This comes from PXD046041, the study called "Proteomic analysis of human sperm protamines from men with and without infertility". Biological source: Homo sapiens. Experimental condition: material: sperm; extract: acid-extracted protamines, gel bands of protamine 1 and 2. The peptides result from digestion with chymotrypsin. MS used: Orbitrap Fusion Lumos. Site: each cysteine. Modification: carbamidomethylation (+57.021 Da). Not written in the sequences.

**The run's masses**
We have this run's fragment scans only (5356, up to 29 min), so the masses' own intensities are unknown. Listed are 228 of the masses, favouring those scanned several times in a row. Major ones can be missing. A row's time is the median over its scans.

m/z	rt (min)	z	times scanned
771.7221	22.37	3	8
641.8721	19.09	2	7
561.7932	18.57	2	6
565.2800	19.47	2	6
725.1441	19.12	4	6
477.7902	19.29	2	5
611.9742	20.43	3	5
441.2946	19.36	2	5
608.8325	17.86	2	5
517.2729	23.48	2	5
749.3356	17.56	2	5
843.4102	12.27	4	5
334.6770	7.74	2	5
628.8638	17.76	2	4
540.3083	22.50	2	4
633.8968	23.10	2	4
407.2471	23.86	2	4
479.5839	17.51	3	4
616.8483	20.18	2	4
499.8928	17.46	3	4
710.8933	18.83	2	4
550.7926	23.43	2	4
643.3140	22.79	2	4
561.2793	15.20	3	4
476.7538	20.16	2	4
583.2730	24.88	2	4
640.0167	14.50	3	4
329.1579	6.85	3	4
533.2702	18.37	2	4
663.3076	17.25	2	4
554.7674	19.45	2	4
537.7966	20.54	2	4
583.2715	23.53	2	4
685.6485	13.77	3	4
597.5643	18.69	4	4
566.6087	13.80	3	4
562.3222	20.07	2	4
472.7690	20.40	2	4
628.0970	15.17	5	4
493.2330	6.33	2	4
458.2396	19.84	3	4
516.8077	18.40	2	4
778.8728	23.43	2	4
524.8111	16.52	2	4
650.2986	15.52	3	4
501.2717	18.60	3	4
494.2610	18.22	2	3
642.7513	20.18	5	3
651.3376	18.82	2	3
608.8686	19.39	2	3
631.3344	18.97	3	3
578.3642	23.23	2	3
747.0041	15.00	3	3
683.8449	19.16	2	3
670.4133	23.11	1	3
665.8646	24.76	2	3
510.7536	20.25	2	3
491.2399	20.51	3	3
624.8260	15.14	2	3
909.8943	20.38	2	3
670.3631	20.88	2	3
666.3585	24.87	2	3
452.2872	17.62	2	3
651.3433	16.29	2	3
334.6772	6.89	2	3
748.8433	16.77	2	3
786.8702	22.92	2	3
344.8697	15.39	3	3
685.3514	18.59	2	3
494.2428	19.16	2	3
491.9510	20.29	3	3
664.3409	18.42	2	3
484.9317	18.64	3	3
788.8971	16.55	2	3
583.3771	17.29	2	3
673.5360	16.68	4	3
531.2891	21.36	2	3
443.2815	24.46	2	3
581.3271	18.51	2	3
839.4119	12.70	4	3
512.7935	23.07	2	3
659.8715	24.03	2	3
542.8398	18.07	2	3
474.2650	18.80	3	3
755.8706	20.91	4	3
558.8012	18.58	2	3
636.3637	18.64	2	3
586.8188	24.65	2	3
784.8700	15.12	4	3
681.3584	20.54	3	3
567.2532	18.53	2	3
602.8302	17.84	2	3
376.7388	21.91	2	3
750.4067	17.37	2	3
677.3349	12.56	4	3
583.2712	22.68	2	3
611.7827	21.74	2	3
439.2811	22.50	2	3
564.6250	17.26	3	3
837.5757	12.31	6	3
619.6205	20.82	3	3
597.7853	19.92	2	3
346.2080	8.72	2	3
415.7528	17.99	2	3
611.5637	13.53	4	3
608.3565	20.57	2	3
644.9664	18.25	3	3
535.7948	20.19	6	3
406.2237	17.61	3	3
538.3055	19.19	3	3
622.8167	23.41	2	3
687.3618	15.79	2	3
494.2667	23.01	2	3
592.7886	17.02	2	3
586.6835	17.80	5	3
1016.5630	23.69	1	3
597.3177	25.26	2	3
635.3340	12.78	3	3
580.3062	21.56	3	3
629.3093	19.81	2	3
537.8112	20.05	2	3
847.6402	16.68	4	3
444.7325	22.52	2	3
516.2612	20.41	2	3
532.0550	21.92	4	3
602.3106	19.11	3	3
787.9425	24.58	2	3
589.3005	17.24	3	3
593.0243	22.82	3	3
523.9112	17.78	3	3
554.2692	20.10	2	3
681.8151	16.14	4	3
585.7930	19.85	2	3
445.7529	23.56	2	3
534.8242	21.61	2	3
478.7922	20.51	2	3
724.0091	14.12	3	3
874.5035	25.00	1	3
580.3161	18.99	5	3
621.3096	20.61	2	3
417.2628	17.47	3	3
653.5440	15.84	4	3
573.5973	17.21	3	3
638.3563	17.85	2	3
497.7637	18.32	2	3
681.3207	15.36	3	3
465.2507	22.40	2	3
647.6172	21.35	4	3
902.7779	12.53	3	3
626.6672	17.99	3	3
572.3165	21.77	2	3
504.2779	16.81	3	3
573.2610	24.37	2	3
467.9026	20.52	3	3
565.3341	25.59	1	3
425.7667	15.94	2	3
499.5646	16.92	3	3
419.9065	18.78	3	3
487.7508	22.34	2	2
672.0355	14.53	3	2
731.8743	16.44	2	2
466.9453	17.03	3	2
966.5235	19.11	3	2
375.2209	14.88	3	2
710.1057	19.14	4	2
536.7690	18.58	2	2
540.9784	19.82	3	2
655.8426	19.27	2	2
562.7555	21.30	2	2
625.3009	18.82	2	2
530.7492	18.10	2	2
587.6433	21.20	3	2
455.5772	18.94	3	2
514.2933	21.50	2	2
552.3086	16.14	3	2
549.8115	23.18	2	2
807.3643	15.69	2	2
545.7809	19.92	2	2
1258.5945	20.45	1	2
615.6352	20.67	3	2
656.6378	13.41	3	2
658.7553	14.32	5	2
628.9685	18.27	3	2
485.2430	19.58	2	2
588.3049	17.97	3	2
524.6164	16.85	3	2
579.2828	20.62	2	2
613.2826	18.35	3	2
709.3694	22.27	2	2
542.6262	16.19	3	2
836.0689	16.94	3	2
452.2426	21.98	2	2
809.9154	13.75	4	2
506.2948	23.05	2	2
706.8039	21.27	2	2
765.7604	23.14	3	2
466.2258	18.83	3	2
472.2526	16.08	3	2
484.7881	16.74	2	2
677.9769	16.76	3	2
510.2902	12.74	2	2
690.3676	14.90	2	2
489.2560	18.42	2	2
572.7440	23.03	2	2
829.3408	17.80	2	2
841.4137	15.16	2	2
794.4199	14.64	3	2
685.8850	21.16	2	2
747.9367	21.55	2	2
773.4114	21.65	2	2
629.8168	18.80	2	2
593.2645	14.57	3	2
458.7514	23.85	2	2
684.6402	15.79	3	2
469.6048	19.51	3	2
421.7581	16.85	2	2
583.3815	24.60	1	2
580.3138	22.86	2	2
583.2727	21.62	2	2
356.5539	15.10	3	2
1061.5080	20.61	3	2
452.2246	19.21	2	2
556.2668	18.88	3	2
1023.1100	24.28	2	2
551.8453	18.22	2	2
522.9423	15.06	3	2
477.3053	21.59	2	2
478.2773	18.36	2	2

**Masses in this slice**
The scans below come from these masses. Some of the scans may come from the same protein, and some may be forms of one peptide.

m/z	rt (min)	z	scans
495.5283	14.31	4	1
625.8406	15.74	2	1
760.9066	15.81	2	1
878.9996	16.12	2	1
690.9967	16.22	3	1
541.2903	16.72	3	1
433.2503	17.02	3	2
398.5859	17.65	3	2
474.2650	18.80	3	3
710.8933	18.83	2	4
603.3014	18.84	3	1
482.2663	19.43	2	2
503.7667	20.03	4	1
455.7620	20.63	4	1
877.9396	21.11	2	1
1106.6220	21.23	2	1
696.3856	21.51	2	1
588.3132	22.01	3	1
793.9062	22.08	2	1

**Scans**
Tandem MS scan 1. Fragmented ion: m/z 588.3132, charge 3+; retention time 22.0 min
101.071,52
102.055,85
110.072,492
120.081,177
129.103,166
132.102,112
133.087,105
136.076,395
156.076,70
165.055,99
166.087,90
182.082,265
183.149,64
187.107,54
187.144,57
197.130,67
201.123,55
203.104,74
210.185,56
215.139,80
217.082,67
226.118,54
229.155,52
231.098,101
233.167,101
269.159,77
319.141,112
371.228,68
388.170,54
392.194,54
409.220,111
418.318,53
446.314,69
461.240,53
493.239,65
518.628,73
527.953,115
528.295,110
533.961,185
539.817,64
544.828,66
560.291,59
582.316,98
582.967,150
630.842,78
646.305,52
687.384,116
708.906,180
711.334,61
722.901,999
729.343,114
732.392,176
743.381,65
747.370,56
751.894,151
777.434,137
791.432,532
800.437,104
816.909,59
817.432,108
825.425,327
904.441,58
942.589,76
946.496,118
Proposed peptide: IFERIASEASRLAHY
How sure: very high
Explained peaks: 102.055 [imm. E], 110.072 [imm. H], 120.081 [imm. F], 136.076 [imm. Y], 182.082 [y1], 217.082 [internal SE], 233.167 [a2], 319.141 [y2], 409.220 [y7++], 528.295 [b4-H2O], 582.316 [precursor-H2O+++], 630.842 [b11++], 687.384 [b12++], 722.901 [b13++], 743.381 [y13-NH3++], 751.894 [y13++], 791.432 [b14++], 800.437 [b7-NH3], 816.909 [y14-NH3++], 817.432 [y7], 825.425 [y14++], 946.496 [b8]

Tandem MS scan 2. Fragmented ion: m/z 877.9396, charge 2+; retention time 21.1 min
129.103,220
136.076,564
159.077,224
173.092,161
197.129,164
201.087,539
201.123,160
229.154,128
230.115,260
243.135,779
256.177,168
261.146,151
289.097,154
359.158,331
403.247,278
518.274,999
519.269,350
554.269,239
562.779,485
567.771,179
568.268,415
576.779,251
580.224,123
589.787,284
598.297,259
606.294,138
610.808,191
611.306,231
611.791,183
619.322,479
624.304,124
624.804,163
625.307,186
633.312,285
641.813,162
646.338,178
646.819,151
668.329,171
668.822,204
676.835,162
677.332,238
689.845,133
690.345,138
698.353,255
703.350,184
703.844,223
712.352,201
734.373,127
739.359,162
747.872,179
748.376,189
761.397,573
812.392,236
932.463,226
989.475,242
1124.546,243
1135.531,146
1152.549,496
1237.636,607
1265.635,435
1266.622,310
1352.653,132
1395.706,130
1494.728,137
Proposed peptide: RVFDKDGNGYISAAEL
How sure: very high
Explained peaks: 136.076 [imm. Y], 159.077 [internal SA], 173.092 [internal AE-CO], 201.087 [internal AE], 201.123 [internal IS], 230.115 [internal SAA], 243.135 [y2-H2O], 256.177 [b2], 261.146 [y2], 359.158 [internal DKD], 403.247 [b3], 518.274 [b4], 567.771 [b10-H2O++], 568.268 [b10-NH3++], 576.779 [b10++], 624.304 [b11-H2O++], 624.804 [b11-NH3++], 625.307 [b11-NH3++ M+1], 633.312 [b11++], 668.329 [b12-NH3++], 676.835 [b12++], 677.332 [b12++ M+1], 703.350 [b13-H2O++], 703.844 [b13-NH3++], 712.352 [b13++], 739.359 [b14-NH3++], 747.872 [b14++], 748.376 [y7-H2O], 761.397 [b6], 812.392 [b15++], 932.463 [b8], 989.475 [b9], 1124.546 [a10], 1135.531 [b10-NH3], 1152.549 [b10], 1237.636 [a11], 1265.635 [b11], 1352.653 [b12], 1494.728 [b14]

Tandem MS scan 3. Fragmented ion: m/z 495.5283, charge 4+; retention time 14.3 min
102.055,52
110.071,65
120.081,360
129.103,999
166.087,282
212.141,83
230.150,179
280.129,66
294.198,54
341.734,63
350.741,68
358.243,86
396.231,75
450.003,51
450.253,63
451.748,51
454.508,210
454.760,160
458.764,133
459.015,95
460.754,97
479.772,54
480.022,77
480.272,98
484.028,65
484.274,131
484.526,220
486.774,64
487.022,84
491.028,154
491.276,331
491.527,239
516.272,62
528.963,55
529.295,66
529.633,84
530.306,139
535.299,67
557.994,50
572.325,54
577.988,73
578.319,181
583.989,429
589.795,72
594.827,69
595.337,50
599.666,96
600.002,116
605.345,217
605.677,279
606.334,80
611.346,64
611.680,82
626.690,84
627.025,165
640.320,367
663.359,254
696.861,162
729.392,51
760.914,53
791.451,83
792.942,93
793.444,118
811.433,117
Proposed peptide: TKKTKLTEEEKNRLNF
How sure: very high
Explained peaks: 102.055 [imm. E], 120.081 [imm. F], 166.087 [y1], 212.141 [b2-H2O], 230.150 [b2], 280.129 [y2], 294.198 [b5++], 341.734 [b6-H2O++], 350.741 [b6++], 358.243 [b3], 396.231 [y6++], 451.748 [y7-H2O++], 460.754 [y7++], 491.028 [precursor-H2O++++], 491.276 [precursor-NH3++++], 491.527 [precursor-NH3++++ M+1], 516.272 [y8-H2O++], 529.633 [b13+++], 530.306 [b9++], 583.989 [y14+++], 589.795 [y9++], 594.827 [b10++], 605.345 [b15+++], 605.677 [b15+++ M+1], 626.690 [y15+++], 627.025 [y15+++ M+1], 640.320 [y10++], 663.359 [y5], 696.861 [y11++], 760.914 [y12++], 791.451 [y6], 811.433 [y13++]

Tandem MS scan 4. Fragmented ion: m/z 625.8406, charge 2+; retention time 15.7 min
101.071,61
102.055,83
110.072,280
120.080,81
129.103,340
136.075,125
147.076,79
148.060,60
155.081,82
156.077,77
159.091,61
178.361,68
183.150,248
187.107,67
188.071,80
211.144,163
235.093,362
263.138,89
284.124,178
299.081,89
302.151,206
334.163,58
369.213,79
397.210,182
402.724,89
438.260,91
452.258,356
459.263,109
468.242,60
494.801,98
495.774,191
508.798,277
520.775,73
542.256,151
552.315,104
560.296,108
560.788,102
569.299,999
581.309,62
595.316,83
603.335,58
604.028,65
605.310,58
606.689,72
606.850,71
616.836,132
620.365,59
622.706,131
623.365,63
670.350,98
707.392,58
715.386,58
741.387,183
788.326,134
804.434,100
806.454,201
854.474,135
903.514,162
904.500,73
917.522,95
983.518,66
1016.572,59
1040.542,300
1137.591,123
Proposed peptide: LPGELAKHAVSE
How sure: very high
Explained peaks: 102.055 [imm. E], 110.072 [imm. H], 148.060 [y1], 155.081 [internal PG], 183.150 [a2], 187.107 [internal VS], 211.144 [b2], 235.093 [y2], 284.124 [internal PGE], 334.163 [y3], 369.213 [a4], 397.210 [b4], 459.263 [b9++], 468.242 [internal PGELA], 508.798 [b10++], 520.775 [y10++], 542.256 [y5], 552.315 [b11++], 560.296 [y11-H2O++], 560.788 [y11-NH3++], 569.299 [y11++], 616.836 [precursor-H2O++], 670.350 [y6], 741.387 [y7], 854.474 [y8], 917.522 [b9], 983.518 [y9], 1040.542 [y10], 1137.591 [y11]

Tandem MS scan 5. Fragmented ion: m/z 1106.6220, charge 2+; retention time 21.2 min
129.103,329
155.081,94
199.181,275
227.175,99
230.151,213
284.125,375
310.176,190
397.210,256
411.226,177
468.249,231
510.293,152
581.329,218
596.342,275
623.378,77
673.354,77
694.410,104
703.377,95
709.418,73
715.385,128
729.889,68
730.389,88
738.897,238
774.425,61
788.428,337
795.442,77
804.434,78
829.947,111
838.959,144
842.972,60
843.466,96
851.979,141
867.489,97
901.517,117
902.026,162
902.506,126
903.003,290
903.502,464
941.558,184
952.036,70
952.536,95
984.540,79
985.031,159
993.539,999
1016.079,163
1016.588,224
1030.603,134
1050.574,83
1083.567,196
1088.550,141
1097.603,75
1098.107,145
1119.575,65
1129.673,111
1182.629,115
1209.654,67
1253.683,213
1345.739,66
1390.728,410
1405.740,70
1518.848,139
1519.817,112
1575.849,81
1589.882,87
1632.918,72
Proposed peptide: LLPGELAKHAVSEGTKAVTKY
How sure: very high
Explained peaks: 155.081 [internal PG], 199.181 [a2], 227.175 [b2], 230.151 [internal TK], 284.125 [internal PGE], 310.176 [y2], 397.210 [internal LPGE], 411.226 [y3], 468.249 [internal PGELA], 510.293 [b5], 581.329 [y5], 596.342 [internal PGELAK], 623.378 [b6], 694.410 [b7], 709.418 [y6], 795.442 [y15++], 842.972 [b17-H2O++], 843.466 [b17-NH3++], 851.979 [b17++], 867.489 [y8], 901.517 [b18++], 902.026 [b18++ M+1], 941.558 [b9-H2O], 952.036 [b19++], 952.536 [b19++ M+1], 984.540 [y19-H2O++], 985.031 [y19-NH3++], 993.539 [y19++], 1016.079 [b20++], 1016.588 [b20++ M+1], 1030.603 [b10], 1083.567 [y10], 1097.603 [precursor-H2O++], 1098.107 [precursor-NH3++], 1129.673 [b11], 1182.629 [y11], 1253.683 [y12], 1345.739 [b13], 1390.728 [y13], 1518.848 [y14], 1589.882 [y15]

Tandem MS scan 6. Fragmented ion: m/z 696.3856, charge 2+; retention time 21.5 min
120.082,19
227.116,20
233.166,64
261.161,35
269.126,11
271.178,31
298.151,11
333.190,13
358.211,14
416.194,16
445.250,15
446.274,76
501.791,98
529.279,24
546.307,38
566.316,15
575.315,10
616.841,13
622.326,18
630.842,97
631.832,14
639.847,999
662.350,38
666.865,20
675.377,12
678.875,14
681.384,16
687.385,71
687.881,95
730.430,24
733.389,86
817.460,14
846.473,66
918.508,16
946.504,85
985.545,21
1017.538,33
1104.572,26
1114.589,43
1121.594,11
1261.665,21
Compared with scan 1, this peptide measures about 371.16 Da lighter. The peaks in common include scan 1's b8 and b11++. Shifted by that mass, divided by the ion's charge: that scan's y7 to 446.274 (y4 here), y13++ to 566.316 (y10++ here), y14++ to 639.847 (y11++ here).
Proposed peptide: IFERIASEASRL
How sure: very high
Explained peaks: 120.082 [imm. F], 233.166 [a2], 261.161 [b2], 271.178 [y2-NH3], 358.211 [y3-NH3], 446.274 [y4], 501.791 [y9++], 529.279 [b4-NH3], 546.307 [b4], 566.316 [y10++], 575.315 [y5], 622.326 [b11-NH3++], 630.842 [b11++], 639.847 [y11++], 662.350 [y6], 687.385 [precursor-H2O++], 687.881 [precursor-NH3++], 730.430 [b6], 733.389 [y7], 817.460 [b7], 846.473 [y8], 918.508 [a8], 946.504 [b8], 985.545 [y9-NH3], 1017.538 [b9], 1104.572 [b10], 1114.589 [y10-NH3], 1261.665 [y11-NH3]

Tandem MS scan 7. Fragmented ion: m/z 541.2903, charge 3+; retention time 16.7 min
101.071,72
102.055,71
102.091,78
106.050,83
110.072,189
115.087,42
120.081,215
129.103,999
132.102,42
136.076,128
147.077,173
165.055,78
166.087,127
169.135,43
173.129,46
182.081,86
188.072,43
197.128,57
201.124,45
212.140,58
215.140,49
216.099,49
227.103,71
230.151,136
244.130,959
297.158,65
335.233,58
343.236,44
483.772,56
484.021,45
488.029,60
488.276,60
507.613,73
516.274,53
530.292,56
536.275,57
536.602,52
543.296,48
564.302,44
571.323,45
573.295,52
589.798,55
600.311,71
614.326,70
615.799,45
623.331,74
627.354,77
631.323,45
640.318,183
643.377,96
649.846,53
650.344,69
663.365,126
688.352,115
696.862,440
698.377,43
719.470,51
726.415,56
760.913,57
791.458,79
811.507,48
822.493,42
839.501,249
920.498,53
Compared with scan 3, this peptide measures about 357.24 Da lighter. Recurring here: scan 3's b2, y1, y5, y6, y9++, y10++, y11++ and y12++. Shifted by that mass, divided by the ion's charge: that scan's y15+++ to 507.613 (y12+++ here).
Proposed peptide: TKLTEEEKNRLNF
How sure: very high
Explained peaks: 102.055 [imm. E], 120.081 [imm. F], 166.087 [y1], 212.140 [b2-H2O], 230.151 [b2], 343.236 [b3], 507.613 [y12+++], 516.274 [y8-H2O++], 589.798 [y9++], 631.323 [y10-H2O++], 640.318 [y10++], 663.365 [y5], 688.352 [y11-NH3++], 696.862 [y11++], 760.913 [y12++], 791.458 [y6], 920.498 [y7]

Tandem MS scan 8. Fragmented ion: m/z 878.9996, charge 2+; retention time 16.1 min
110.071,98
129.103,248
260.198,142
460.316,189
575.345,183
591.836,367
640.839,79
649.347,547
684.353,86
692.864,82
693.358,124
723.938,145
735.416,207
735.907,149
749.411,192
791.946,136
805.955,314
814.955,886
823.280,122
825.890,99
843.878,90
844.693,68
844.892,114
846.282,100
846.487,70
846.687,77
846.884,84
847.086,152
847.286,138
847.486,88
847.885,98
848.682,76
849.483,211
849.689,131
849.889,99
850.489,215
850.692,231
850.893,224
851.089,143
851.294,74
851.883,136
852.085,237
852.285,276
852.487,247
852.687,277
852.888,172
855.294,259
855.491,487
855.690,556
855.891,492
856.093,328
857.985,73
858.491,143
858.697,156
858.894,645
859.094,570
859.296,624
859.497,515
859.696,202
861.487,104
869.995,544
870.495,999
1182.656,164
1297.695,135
Proposed peptide: KRIARELAEDDSILK
How sure: high
Explained peaks: 129.103 [y1-H2O], 260.198 [y2], 460.316 [y4], 575.345 [y5], 591.836 [b10++], 640.839 [b11-NH3++], 649.347 [b11++], 684.353 [b12-NH3++], 692.864 [b12++], 749.411 [b13++], 805.955 [b14++], 814.955 [y14++], 869.995 [precursor-H2O++], 870.495 [precursor-NH3++], 1182.656 [b10], 1297.695 [b11]

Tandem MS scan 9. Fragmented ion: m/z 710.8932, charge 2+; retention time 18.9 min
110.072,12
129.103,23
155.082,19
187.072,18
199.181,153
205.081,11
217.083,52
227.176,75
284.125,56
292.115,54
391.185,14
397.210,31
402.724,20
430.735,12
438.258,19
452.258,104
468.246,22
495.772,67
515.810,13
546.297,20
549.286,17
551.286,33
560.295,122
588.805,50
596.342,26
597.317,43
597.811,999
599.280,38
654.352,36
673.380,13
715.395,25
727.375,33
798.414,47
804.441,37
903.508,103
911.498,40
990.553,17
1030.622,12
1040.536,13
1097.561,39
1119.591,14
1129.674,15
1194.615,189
Relative to scan 5, this peptide measures about 791.46 Da lighter. Shared peaks include scan 5's b2 and b11. Moved by the same mass, divided by the ion's charge: scan 5's y10 to 292.115 (y3 here), y13 to 599.280 (y6 here), y14 to 727.375 (y7 here), y15 to 798.414 (y8 here), y19++ to 597.811 (y12++ here).
Proposed peptide: LLPGELAKHAVSEG
How sure: very high
Explained peaks: 110.072 [imm. H], 155.082 [internal PG], 187.072 [y2-H2O], 199.181 [a2], 205.081 [y2], 217.083 [internal SE], 227.176 [b2], 284.125 [internal PGE], 292.115 [y3], 391.185 [y4], 397.210 [internal LPGE], 468.246 [internal PGELA], 515.810 [b10++], 549.286 [y11++], 588.805 [y12-H2O++], 596.342 [internal PGELAK], 597.811 [y12++], 599.280 [y6], 654.352 [y13++], 673.380 [b13++], 727.375 [y7], 798.414 [y8], 911.498 [y9], 1040.536 [y10], 1097.561 [y11], 1129.674 [b11], 1194.615 [y12]

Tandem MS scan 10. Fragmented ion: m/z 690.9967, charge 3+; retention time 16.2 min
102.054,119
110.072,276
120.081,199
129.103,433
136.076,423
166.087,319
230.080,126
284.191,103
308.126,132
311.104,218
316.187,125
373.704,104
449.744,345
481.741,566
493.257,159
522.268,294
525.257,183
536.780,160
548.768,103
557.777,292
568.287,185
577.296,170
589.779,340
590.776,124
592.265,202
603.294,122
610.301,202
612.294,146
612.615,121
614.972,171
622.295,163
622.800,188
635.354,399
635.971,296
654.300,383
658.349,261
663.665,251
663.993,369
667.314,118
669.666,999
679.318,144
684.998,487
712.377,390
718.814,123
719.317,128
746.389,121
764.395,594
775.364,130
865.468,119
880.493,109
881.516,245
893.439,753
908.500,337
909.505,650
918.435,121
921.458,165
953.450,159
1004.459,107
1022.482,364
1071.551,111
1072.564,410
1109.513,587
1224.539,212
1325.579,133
Proposed peptide: ARKM[+15.9949]KDTDSEEEIREAF
How sure: very high
Explained peaks: 102.054 [imm. E], 120.081 [imm. F], 166.087 [y1], 316.187 [b5++], 373.704 [b6++], 481.741 [b8++], 522.268 [y4], 525.257 [b9++], 589.779 [b10++], 635.354 [y5], 654.300 [b11++], 667.314 [y16+++], 669.666 [precursor-CH4SO+++], 684.998 [precursor-H2O+++], 718.814 [b12++], 719.317 [b12++ M+1], 764.395 [y6], 775.364 [b13++], 893.439 [y7], 953.450 [b16++], 1022.482 [y8], 1109.513 [y9], 1224.539 [y10], 1325.579 [y11]

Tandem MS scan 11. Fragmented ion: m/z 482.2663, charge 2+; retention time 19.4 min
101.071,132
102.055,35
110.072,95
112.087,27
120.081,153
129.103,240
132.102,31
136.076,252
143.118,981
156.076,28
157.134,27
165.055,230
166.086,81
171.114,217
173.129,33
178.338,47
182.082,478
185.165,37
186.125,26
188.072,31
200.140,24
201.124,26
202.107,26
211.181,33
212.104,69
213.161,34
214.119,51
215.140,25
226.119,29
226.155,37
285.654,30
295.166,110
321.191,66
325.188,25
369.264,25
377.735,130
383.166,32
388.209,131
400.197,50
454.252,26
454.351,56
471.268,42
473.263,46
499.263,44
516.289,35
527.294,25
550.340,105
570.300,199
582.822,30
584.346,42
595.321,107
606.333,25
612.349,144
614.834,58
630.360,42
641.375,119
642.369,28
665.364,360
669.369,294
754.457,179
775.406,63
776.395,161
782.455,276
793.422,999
Proposed peptide: GIQDRVLY
How sure: very high
Explained peaks: 101.071 [imm. Q], 112.087 [imm. R-NH3], 136.076 [imm. Y], 143.118 [a2], 171.114 [b2], 182.082 [y1], 185.165 [internal VL-CO], 213.161 [internal VL], 285.654 [b5++], 295.166 [y2], 369.264 [internal RVL], 388.209 [y6-H2O++], 400.197 [internal QDR], 473.263 [precursor-H2O++], 499.263 [internal QDRV], 550.340 [y4], 570.300 [b5], 641.375 [a6], 665.364 [y5], 669.369 [b6], 754.457 [a7], 775.406 [y6-H2O], 776.395 [y6-NH3], 782.455 [b7], 793.422 [y6]

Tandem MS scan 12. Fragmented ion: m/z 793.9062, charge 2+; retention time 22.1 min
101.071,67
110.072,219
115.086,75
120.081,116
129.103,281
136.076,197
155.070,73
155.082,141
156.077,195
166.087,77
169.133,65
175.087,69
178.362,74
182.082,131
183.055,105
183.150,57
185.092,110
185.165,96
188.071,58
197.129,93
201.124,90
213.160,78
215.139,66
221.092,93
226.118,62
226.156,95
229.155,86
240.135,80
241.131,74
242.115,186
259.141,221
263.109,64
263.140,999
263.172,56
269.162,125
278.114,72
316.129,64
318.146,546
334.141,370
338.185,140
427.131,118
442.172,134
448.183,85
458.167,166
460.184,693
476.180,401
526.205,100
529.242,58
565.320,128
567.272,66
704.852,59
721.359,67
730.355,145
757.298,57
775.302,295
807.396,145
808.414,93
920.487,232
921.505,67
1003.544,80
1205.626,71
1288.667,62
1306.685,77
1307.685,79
Proposed peptide: SIHPDTGVITTTTPF
How sure: high
Explained peaks: 110.072 [imm. H], 120.081 [imm. F], 166.087 [y1], 201.124 [b2], 263.140 [y2], 338.185 [b3], 807.396 [b8], 920.487 [b9], 1205.626 [b12-H2O]

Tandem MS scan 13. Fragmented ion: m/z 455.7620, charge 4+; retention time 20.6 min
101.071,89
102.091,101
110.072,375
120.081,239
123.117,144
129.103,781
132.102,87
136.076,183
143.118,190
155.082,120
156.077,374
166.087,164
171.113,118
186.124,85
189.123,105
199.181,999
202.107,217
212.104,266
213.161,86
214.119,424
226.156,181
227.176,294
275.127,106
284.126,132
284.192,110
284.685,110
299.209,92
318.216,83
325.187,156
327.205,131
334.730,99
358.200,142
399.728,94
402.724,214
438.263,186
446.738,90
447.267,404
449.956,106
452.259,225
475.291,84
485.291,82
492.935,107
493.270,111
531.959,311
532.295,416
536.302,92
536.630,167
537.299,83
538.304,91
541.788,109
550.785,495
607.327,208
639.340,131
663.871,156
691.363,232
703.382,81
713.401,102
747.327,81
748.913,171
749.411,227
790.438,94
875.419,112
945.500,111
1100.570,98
Relative to scan 5, the neutral mass is about 392.21 Da lighter. Shared peaks include that scan's b2. Moved by the same mass: that scan's y5 to 189.123 (y2 here), y8 to 475.291 (y5 here), y10 to 691.363 (y7 here).
Proposed peptide: LLPGELAKHAVSEGTKAV
How sure: high
Explained peaks: 110.072 [imm. H], 171.113 [y2-H2O], 189.123 [y2], 199.181 [a2], 227.176 [b2], 284.126 [internal PGE], 299.209 [y3-H2O], 475.291 [y5], 531.959 [y16+++], 532.295 [y16+++ M+1], 691.363 [y7], 748.913 [y15++], 749.411 [y15++ M+1], 790.438 [y8]

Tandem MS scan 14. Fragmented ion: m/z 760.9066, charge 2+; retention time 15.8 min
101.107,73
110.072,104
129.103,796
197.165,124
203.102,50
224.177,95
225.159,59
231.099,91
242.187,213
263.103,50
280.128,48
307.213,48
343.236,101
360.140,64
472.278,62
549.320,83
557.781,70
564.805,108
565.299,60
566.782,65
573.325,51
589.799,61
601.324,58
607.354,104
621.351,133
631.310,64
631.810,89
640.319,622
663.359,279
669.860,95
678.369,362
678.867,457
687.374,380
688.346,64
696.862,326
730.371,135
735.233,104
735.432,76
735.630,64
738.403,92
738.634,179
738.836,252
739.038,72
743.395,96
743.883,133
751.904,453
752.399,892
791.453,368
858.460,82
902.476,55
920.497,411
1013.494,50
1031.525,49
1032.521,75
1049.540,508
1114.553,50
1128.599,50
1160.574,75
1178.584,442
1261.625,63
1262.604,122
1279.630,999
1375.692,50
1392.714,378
Against scan 7, the neutral mass is about 101.05 Da lighter. The peaks in common include scan 7's y5, y6, y7, y9++, y10++ and y11++. Moved by the same mass: that scan's b3 to 242.187 (b2 here).
Proposed peptide: KLTEEEKNRLNF
How sure: very high
Explained peaks: 101.107 [a1], 203.102 [internal TE-CO], 224.177 [b2-H2O], 225.159 [b2-NH3], 231.099 [internal TE], 242.187 [b2], 263.103 [y2-NH3], 280.128 [y2], 343.236 [b3], 360.140 [internal TEE], 472.278 [b4], 549.320 [y4], 564.805 [b9++], 573.325 [a5], 589.799 [y9++], 601.324 [b5], 621.351 [b10++], 631.310 [y10-H2O++], 631.810 [y10-NH3++], 640.319 [y10++], 663.359 [y5], 669.860 [b11-NH3++], 678.369 [b11++], 678.867 [b11++ M+1], 688.346 [y11-NH3++], 696.862 [y11++], 751.904 [precursor-H2O++], 752.399 [precursor-NH3++], 791.453 [y6], 858.460 [b7], 920.497 [y7], 1031.525 [y8-H2O], 1032.521 [y8-NH3], 1049.540 [y8], 1128.599 [b9], 1160.574 [y9-H2O], 1178.584 [y9], 1261.625 [y10-H2O], 1262.604 [y10-NH3], 1279.630 [y10], 1375.692 [y11-NH3], 1392.714 [y11]

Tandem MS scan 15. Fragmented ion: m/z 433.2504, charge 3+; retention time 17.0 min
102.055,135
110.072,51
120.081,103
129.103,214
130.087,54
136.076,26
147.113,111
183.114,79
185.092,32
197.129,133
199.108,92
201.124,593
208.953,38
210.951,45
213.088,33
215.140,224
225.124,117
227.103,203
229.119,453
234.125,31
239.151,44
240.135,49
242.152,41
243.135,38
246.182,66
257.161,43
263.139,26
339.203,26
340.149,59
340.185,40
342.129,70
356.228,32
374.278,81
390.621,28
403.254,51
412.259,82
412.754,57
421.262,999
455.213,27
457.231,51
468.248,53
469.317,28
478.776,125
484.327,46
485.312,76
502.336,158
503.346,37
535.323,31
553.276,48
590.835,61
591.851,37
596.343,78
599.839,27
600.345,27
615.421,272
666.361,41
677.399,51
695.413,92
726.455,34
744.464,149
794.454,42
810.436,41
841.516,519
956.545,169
Proposed peptide: VEIDPEIQKVK
How sure: high
Explained peaks: 102.055 [imm. E], 129.103 [y1-H2O], 130.087 [y1-NH3], 147.113 [y1], 185.092 [internal DP-CO], 199.108 [internal PE-CO], 201.124 [a2], 213.088 [internal DP], 215.140 [internal EI-CO], 225.124 [internal EI-H2O], 227.103 [internal PE], 229.119 [b2], 242.152 [internal IQ], 243.135 [internal EI], 246.182 [y2], 257.161 [internal QK], 340.185 [internal PEI], 342.129 [internal DPE], 356.228 [internal QKV], 374.278 [y3], 412.259 [y7-H2O++], 421.262 [y7++], 455.213 [internal EIDP], 457.231 [b4], 468.248 [internal PEIQ], 469.317 [internal IQKV], 478.776 [y8++], 484.327 [y4-H2O], 485.312 [y4-NH3], 502.336 [y4], 535.323 [y9++], 590.835 [y10-H2O++], 596.343 [internal PEIQK], 599.839 [y10++], 600.345 [y10++ M+1], 615.421 [y5], 695.413 [internal PEIQKV], 726.455 [y6-H2O], 744.464 [y6], 841.516 [y7], 956.545 [y8]

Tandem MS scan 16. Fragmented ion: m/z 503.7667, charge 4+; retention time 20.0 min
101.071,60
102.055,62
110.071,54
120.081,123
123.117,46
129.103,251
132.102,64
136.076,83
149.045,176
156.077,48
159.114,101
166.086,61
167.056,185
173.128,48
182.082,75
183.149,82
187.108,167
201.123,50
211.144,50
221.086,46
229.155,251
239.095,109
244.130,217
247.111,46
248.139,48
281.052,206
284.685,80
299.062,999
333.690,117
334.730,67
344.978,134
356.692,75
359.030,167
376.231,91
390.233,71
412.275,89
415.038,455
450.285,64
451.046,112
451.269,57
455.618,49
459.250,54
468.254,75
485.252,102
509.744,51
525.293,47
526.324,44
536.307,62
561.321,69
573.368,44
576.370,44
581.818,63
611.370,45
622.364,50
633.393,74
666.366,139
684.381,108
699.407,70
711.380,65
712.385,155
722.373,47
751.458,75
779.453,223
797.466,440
Proposed peptide: SVKLGHPDTLNQGEFKEL
How sure: high
Explained peaks: 101.071 [imm. Q], 102.055 [imm. E], 110.071 [imm. H], 120.081 [imm. F], 132.102 [y1], 159.114 [a2], 187.108 [b2], 459.250 [b9-H2O++], 468.254 [b9++], 536.307 [y4], 581.818 [b11++], 622.364 [b6], 722.373 [y6]

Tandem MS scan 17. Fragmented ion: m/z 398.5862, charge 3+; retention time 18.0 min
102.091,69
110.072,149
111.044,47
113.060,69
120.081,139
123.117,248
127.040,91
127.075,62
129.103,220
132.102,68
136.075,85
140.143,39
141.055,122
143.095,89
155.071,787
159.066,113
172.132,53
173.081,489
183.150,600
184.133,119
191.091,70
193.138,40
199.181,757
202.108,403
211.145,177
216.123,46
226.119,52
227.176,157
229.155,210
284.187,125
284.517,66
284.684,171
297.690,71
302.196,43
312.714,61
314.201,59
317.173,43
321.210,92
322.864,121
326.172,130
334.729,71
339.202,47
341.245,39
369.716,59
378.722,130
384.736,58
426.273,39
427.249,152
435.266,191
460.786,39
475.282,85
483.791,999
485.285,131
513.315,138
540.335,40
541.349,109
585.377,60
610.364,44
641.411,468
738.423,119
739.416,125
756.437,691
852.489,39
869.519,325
Proposed peptide: ILPLDKRQPL at M+1
How sure: very high
Explained peaks: 132.102 [y1], 199.181 [a2], 211.145 [y2-H2O], 226.119 [internal QP], 227.176 [b2], 229.155 [y2], 321.210 [y5++], 322.864 [y8+++], 326.172 [internal PLD], 339.202 [y3-H2O], 369.716 [y6-H2O++], 378.722 [y6++], 435.266 [y7++], 475.282 [y8-NH3++], 483.791 [y8++], 513.315 [y4], 540.335 [y9++], 610.364 [internal PLDKR], 641.411 [y5], 738.423 [y6-H2O], 739.416 [y6-NH3], 756.437 [y6], 852.489 [y7-NH3], 869.519 [y7]

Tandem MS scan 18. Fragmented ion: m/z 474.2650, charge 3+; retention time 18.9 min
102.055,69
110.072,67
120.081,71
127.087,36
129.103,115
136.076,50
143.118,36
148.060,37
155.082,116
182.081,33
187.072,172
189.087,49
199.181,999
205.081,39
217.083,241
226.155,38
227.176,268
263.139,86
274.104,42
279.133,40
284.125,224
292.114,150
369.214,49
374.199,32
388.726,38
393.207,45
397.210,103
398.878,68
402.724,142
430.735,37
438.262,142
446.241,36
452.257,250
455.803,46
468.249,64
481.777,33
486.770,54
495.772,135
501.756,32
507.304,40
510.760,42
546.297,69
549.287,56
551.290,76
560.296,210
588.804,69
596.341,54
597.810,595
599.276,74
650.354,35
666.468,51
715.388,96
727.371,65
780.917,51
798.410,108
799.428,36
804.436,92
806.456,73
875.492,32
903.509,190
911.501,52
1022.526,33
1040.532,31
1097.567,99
The same neutral mass as scan 9, at another charge and at about the same time. The peaks in common include that scan's y6, y7, y8, y9, y10, y11, y11++ and y12++.
Proposed peptide: LLPGELAKHAVSEG
How sure: very high
Explained peaks: 102.055 [imm. E], 110.072 [imm. H], 127.087 [internal PG-CO], 155.082 [internal PG], 187.072 [y2-H2O], 189.087 [internal SE-CO], 199.181 [a2], 205.081 [y2], 217.083 [internal SE], 227.176 [b2], 274.104 [y3-H2O], 284.125 [internal PGE], 292.114 [y3], 397.210 [internal LPGE], 398.878 [y12+++], 468.249 [internal PGELA], 549.287 [y11++], 588.804 [y12-H2O++], 596.341 [internal PGELAK], 597.810 [y12++], 599.276 [y6], 727.371 [y7], 798.410 [y8], 911.501 [y9], 1022.526 [y10-H2O], 1040.532 [y10], 1097.567 [y11]

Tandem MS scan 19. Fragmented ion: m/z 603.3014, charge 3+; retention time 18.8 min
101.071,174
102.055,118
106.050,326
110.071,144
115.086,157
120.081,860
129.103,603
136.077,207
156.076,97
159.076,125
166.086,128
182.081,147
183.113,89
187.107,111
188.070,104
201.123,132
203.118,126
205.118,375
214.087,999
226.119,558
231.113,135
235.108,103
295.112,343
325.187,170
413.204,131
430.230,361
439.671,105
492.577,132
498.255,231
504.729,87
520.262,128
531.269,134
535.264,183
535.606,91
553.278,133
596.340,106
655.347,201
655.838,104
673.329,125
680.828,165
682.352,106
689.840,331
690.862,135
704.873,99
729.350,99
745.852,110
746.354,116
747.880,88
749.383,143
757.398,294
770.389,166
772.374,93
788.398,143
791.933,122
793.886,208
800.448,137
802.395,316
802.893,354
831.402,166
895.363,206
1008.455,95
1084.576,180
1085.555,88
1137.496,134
Proposed peptide: FM[+15.9949]GDKDGQLEKLPQVS
How sure: high
Explained peaks: 101.071 [imm. Q], 102.055 [imm. E], 106.050 [y1], 120.081 [imm. F], 187.107 [y2-H2O], 205.118 [y2], 231.113 [b2-CH4SO], 295.112 [b2], 325.187 [internal PQV], 413.204 [y4-NH3], 430.230 [y4], 439.671 [b8-NH3++], 504.729 [b9++], 680.828 [b12-H2O++], 689.840 [b12++], 729.350 [b13-H2O++], 757.398 [y14++], 793.886 [b14-NH3++], 800.448 [y7], 802.395 [b14++], 802.893 [b14++ M+1], 895.363 [b8], 1008.455 [b9], 1137.496 [b10]

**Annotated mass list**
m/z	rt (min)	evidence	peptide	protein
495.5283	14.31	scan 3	TKKTKLTEEEKNRLNF	CSN1S2 of Bos taurus, a contaminant
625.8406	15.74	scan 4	LPGELAKHAVSE	H2BC1 (or a close relative)
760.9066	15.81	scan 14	KLTEEEKNRLNF	CSN1S2 of Bos taurus, a contaminant
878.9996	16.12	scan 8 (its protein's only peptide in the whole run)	KRIARELAEDDSILK	ATP5ME (rests on one peptide)
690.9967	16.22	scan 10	ARKM[+15.9949]KDTDSEEEIREAF	CALM1
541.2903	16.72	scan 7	TKLTEEEKNRLNF	CSN1S2 of Bos taurus, a contaminant
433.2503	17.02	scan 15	VEIDPEIQKVK	-
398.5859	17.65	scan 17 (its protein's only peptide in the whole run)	ILPLDKRQPL at M+1	C20orf144 (rests on one peptide)
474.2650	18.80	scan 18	LLPGELAKHAVSEG	H2BC1 (or a close relative)
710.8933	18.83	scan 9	LLPGELAKHAVSEG	H2BC1 (or a close relative)
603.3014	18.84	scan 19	FM[+15.9949]GDKDGQLEKLPQVS	AKAP4
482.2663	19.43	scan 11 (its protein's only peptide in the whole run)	GIQDRVLY	NDUFAB1 (rests on one peptide)
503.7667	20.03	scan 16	SVKLGHPDTLNQGEFKEL	S100A9
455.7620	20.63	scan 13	LLPGELAKHAVSEGTKAV	H2BC1 (or a close relative)
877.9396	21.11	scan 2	RVFDKDGNGYISAAEL	CALM1
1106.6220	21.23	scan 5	LLPGELAKHAVSEGTKAVTKY	H2BC1 (or a close relative)
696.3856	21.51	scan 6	IFERIASEASRL	H2BC1 (or a close relative)
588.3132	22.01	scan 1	IFERIASEASRLAHY	H2BC1 (or a close relative)
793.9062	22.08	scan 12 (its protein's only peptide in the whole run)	SIHPDTGVITTTTPF	DSC1, a contaminant (rests on one peptide)

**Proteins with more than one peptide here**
- Scans 1, 4, 5, 6, 9, 13 and 18: 6 peptides of Histone H2B type 1-A (H2BC1, Q96A08). These scans cover residues 71-85 and 103-123 of its 127 residues. Each could also come from a close relative.
- Scans 2 and 10: 2 peptides of Calmodulin-1 (CALM1, P0DP23). These scans cover residues 74-106 of its 149 residues.
- Scans 3, 7 and 14: 3 peptides of Alpha-S2-casein (CSN1S2, P02663, Bos taurus), a common contaminant. These scans cover residues 163-178 of its 222 residues.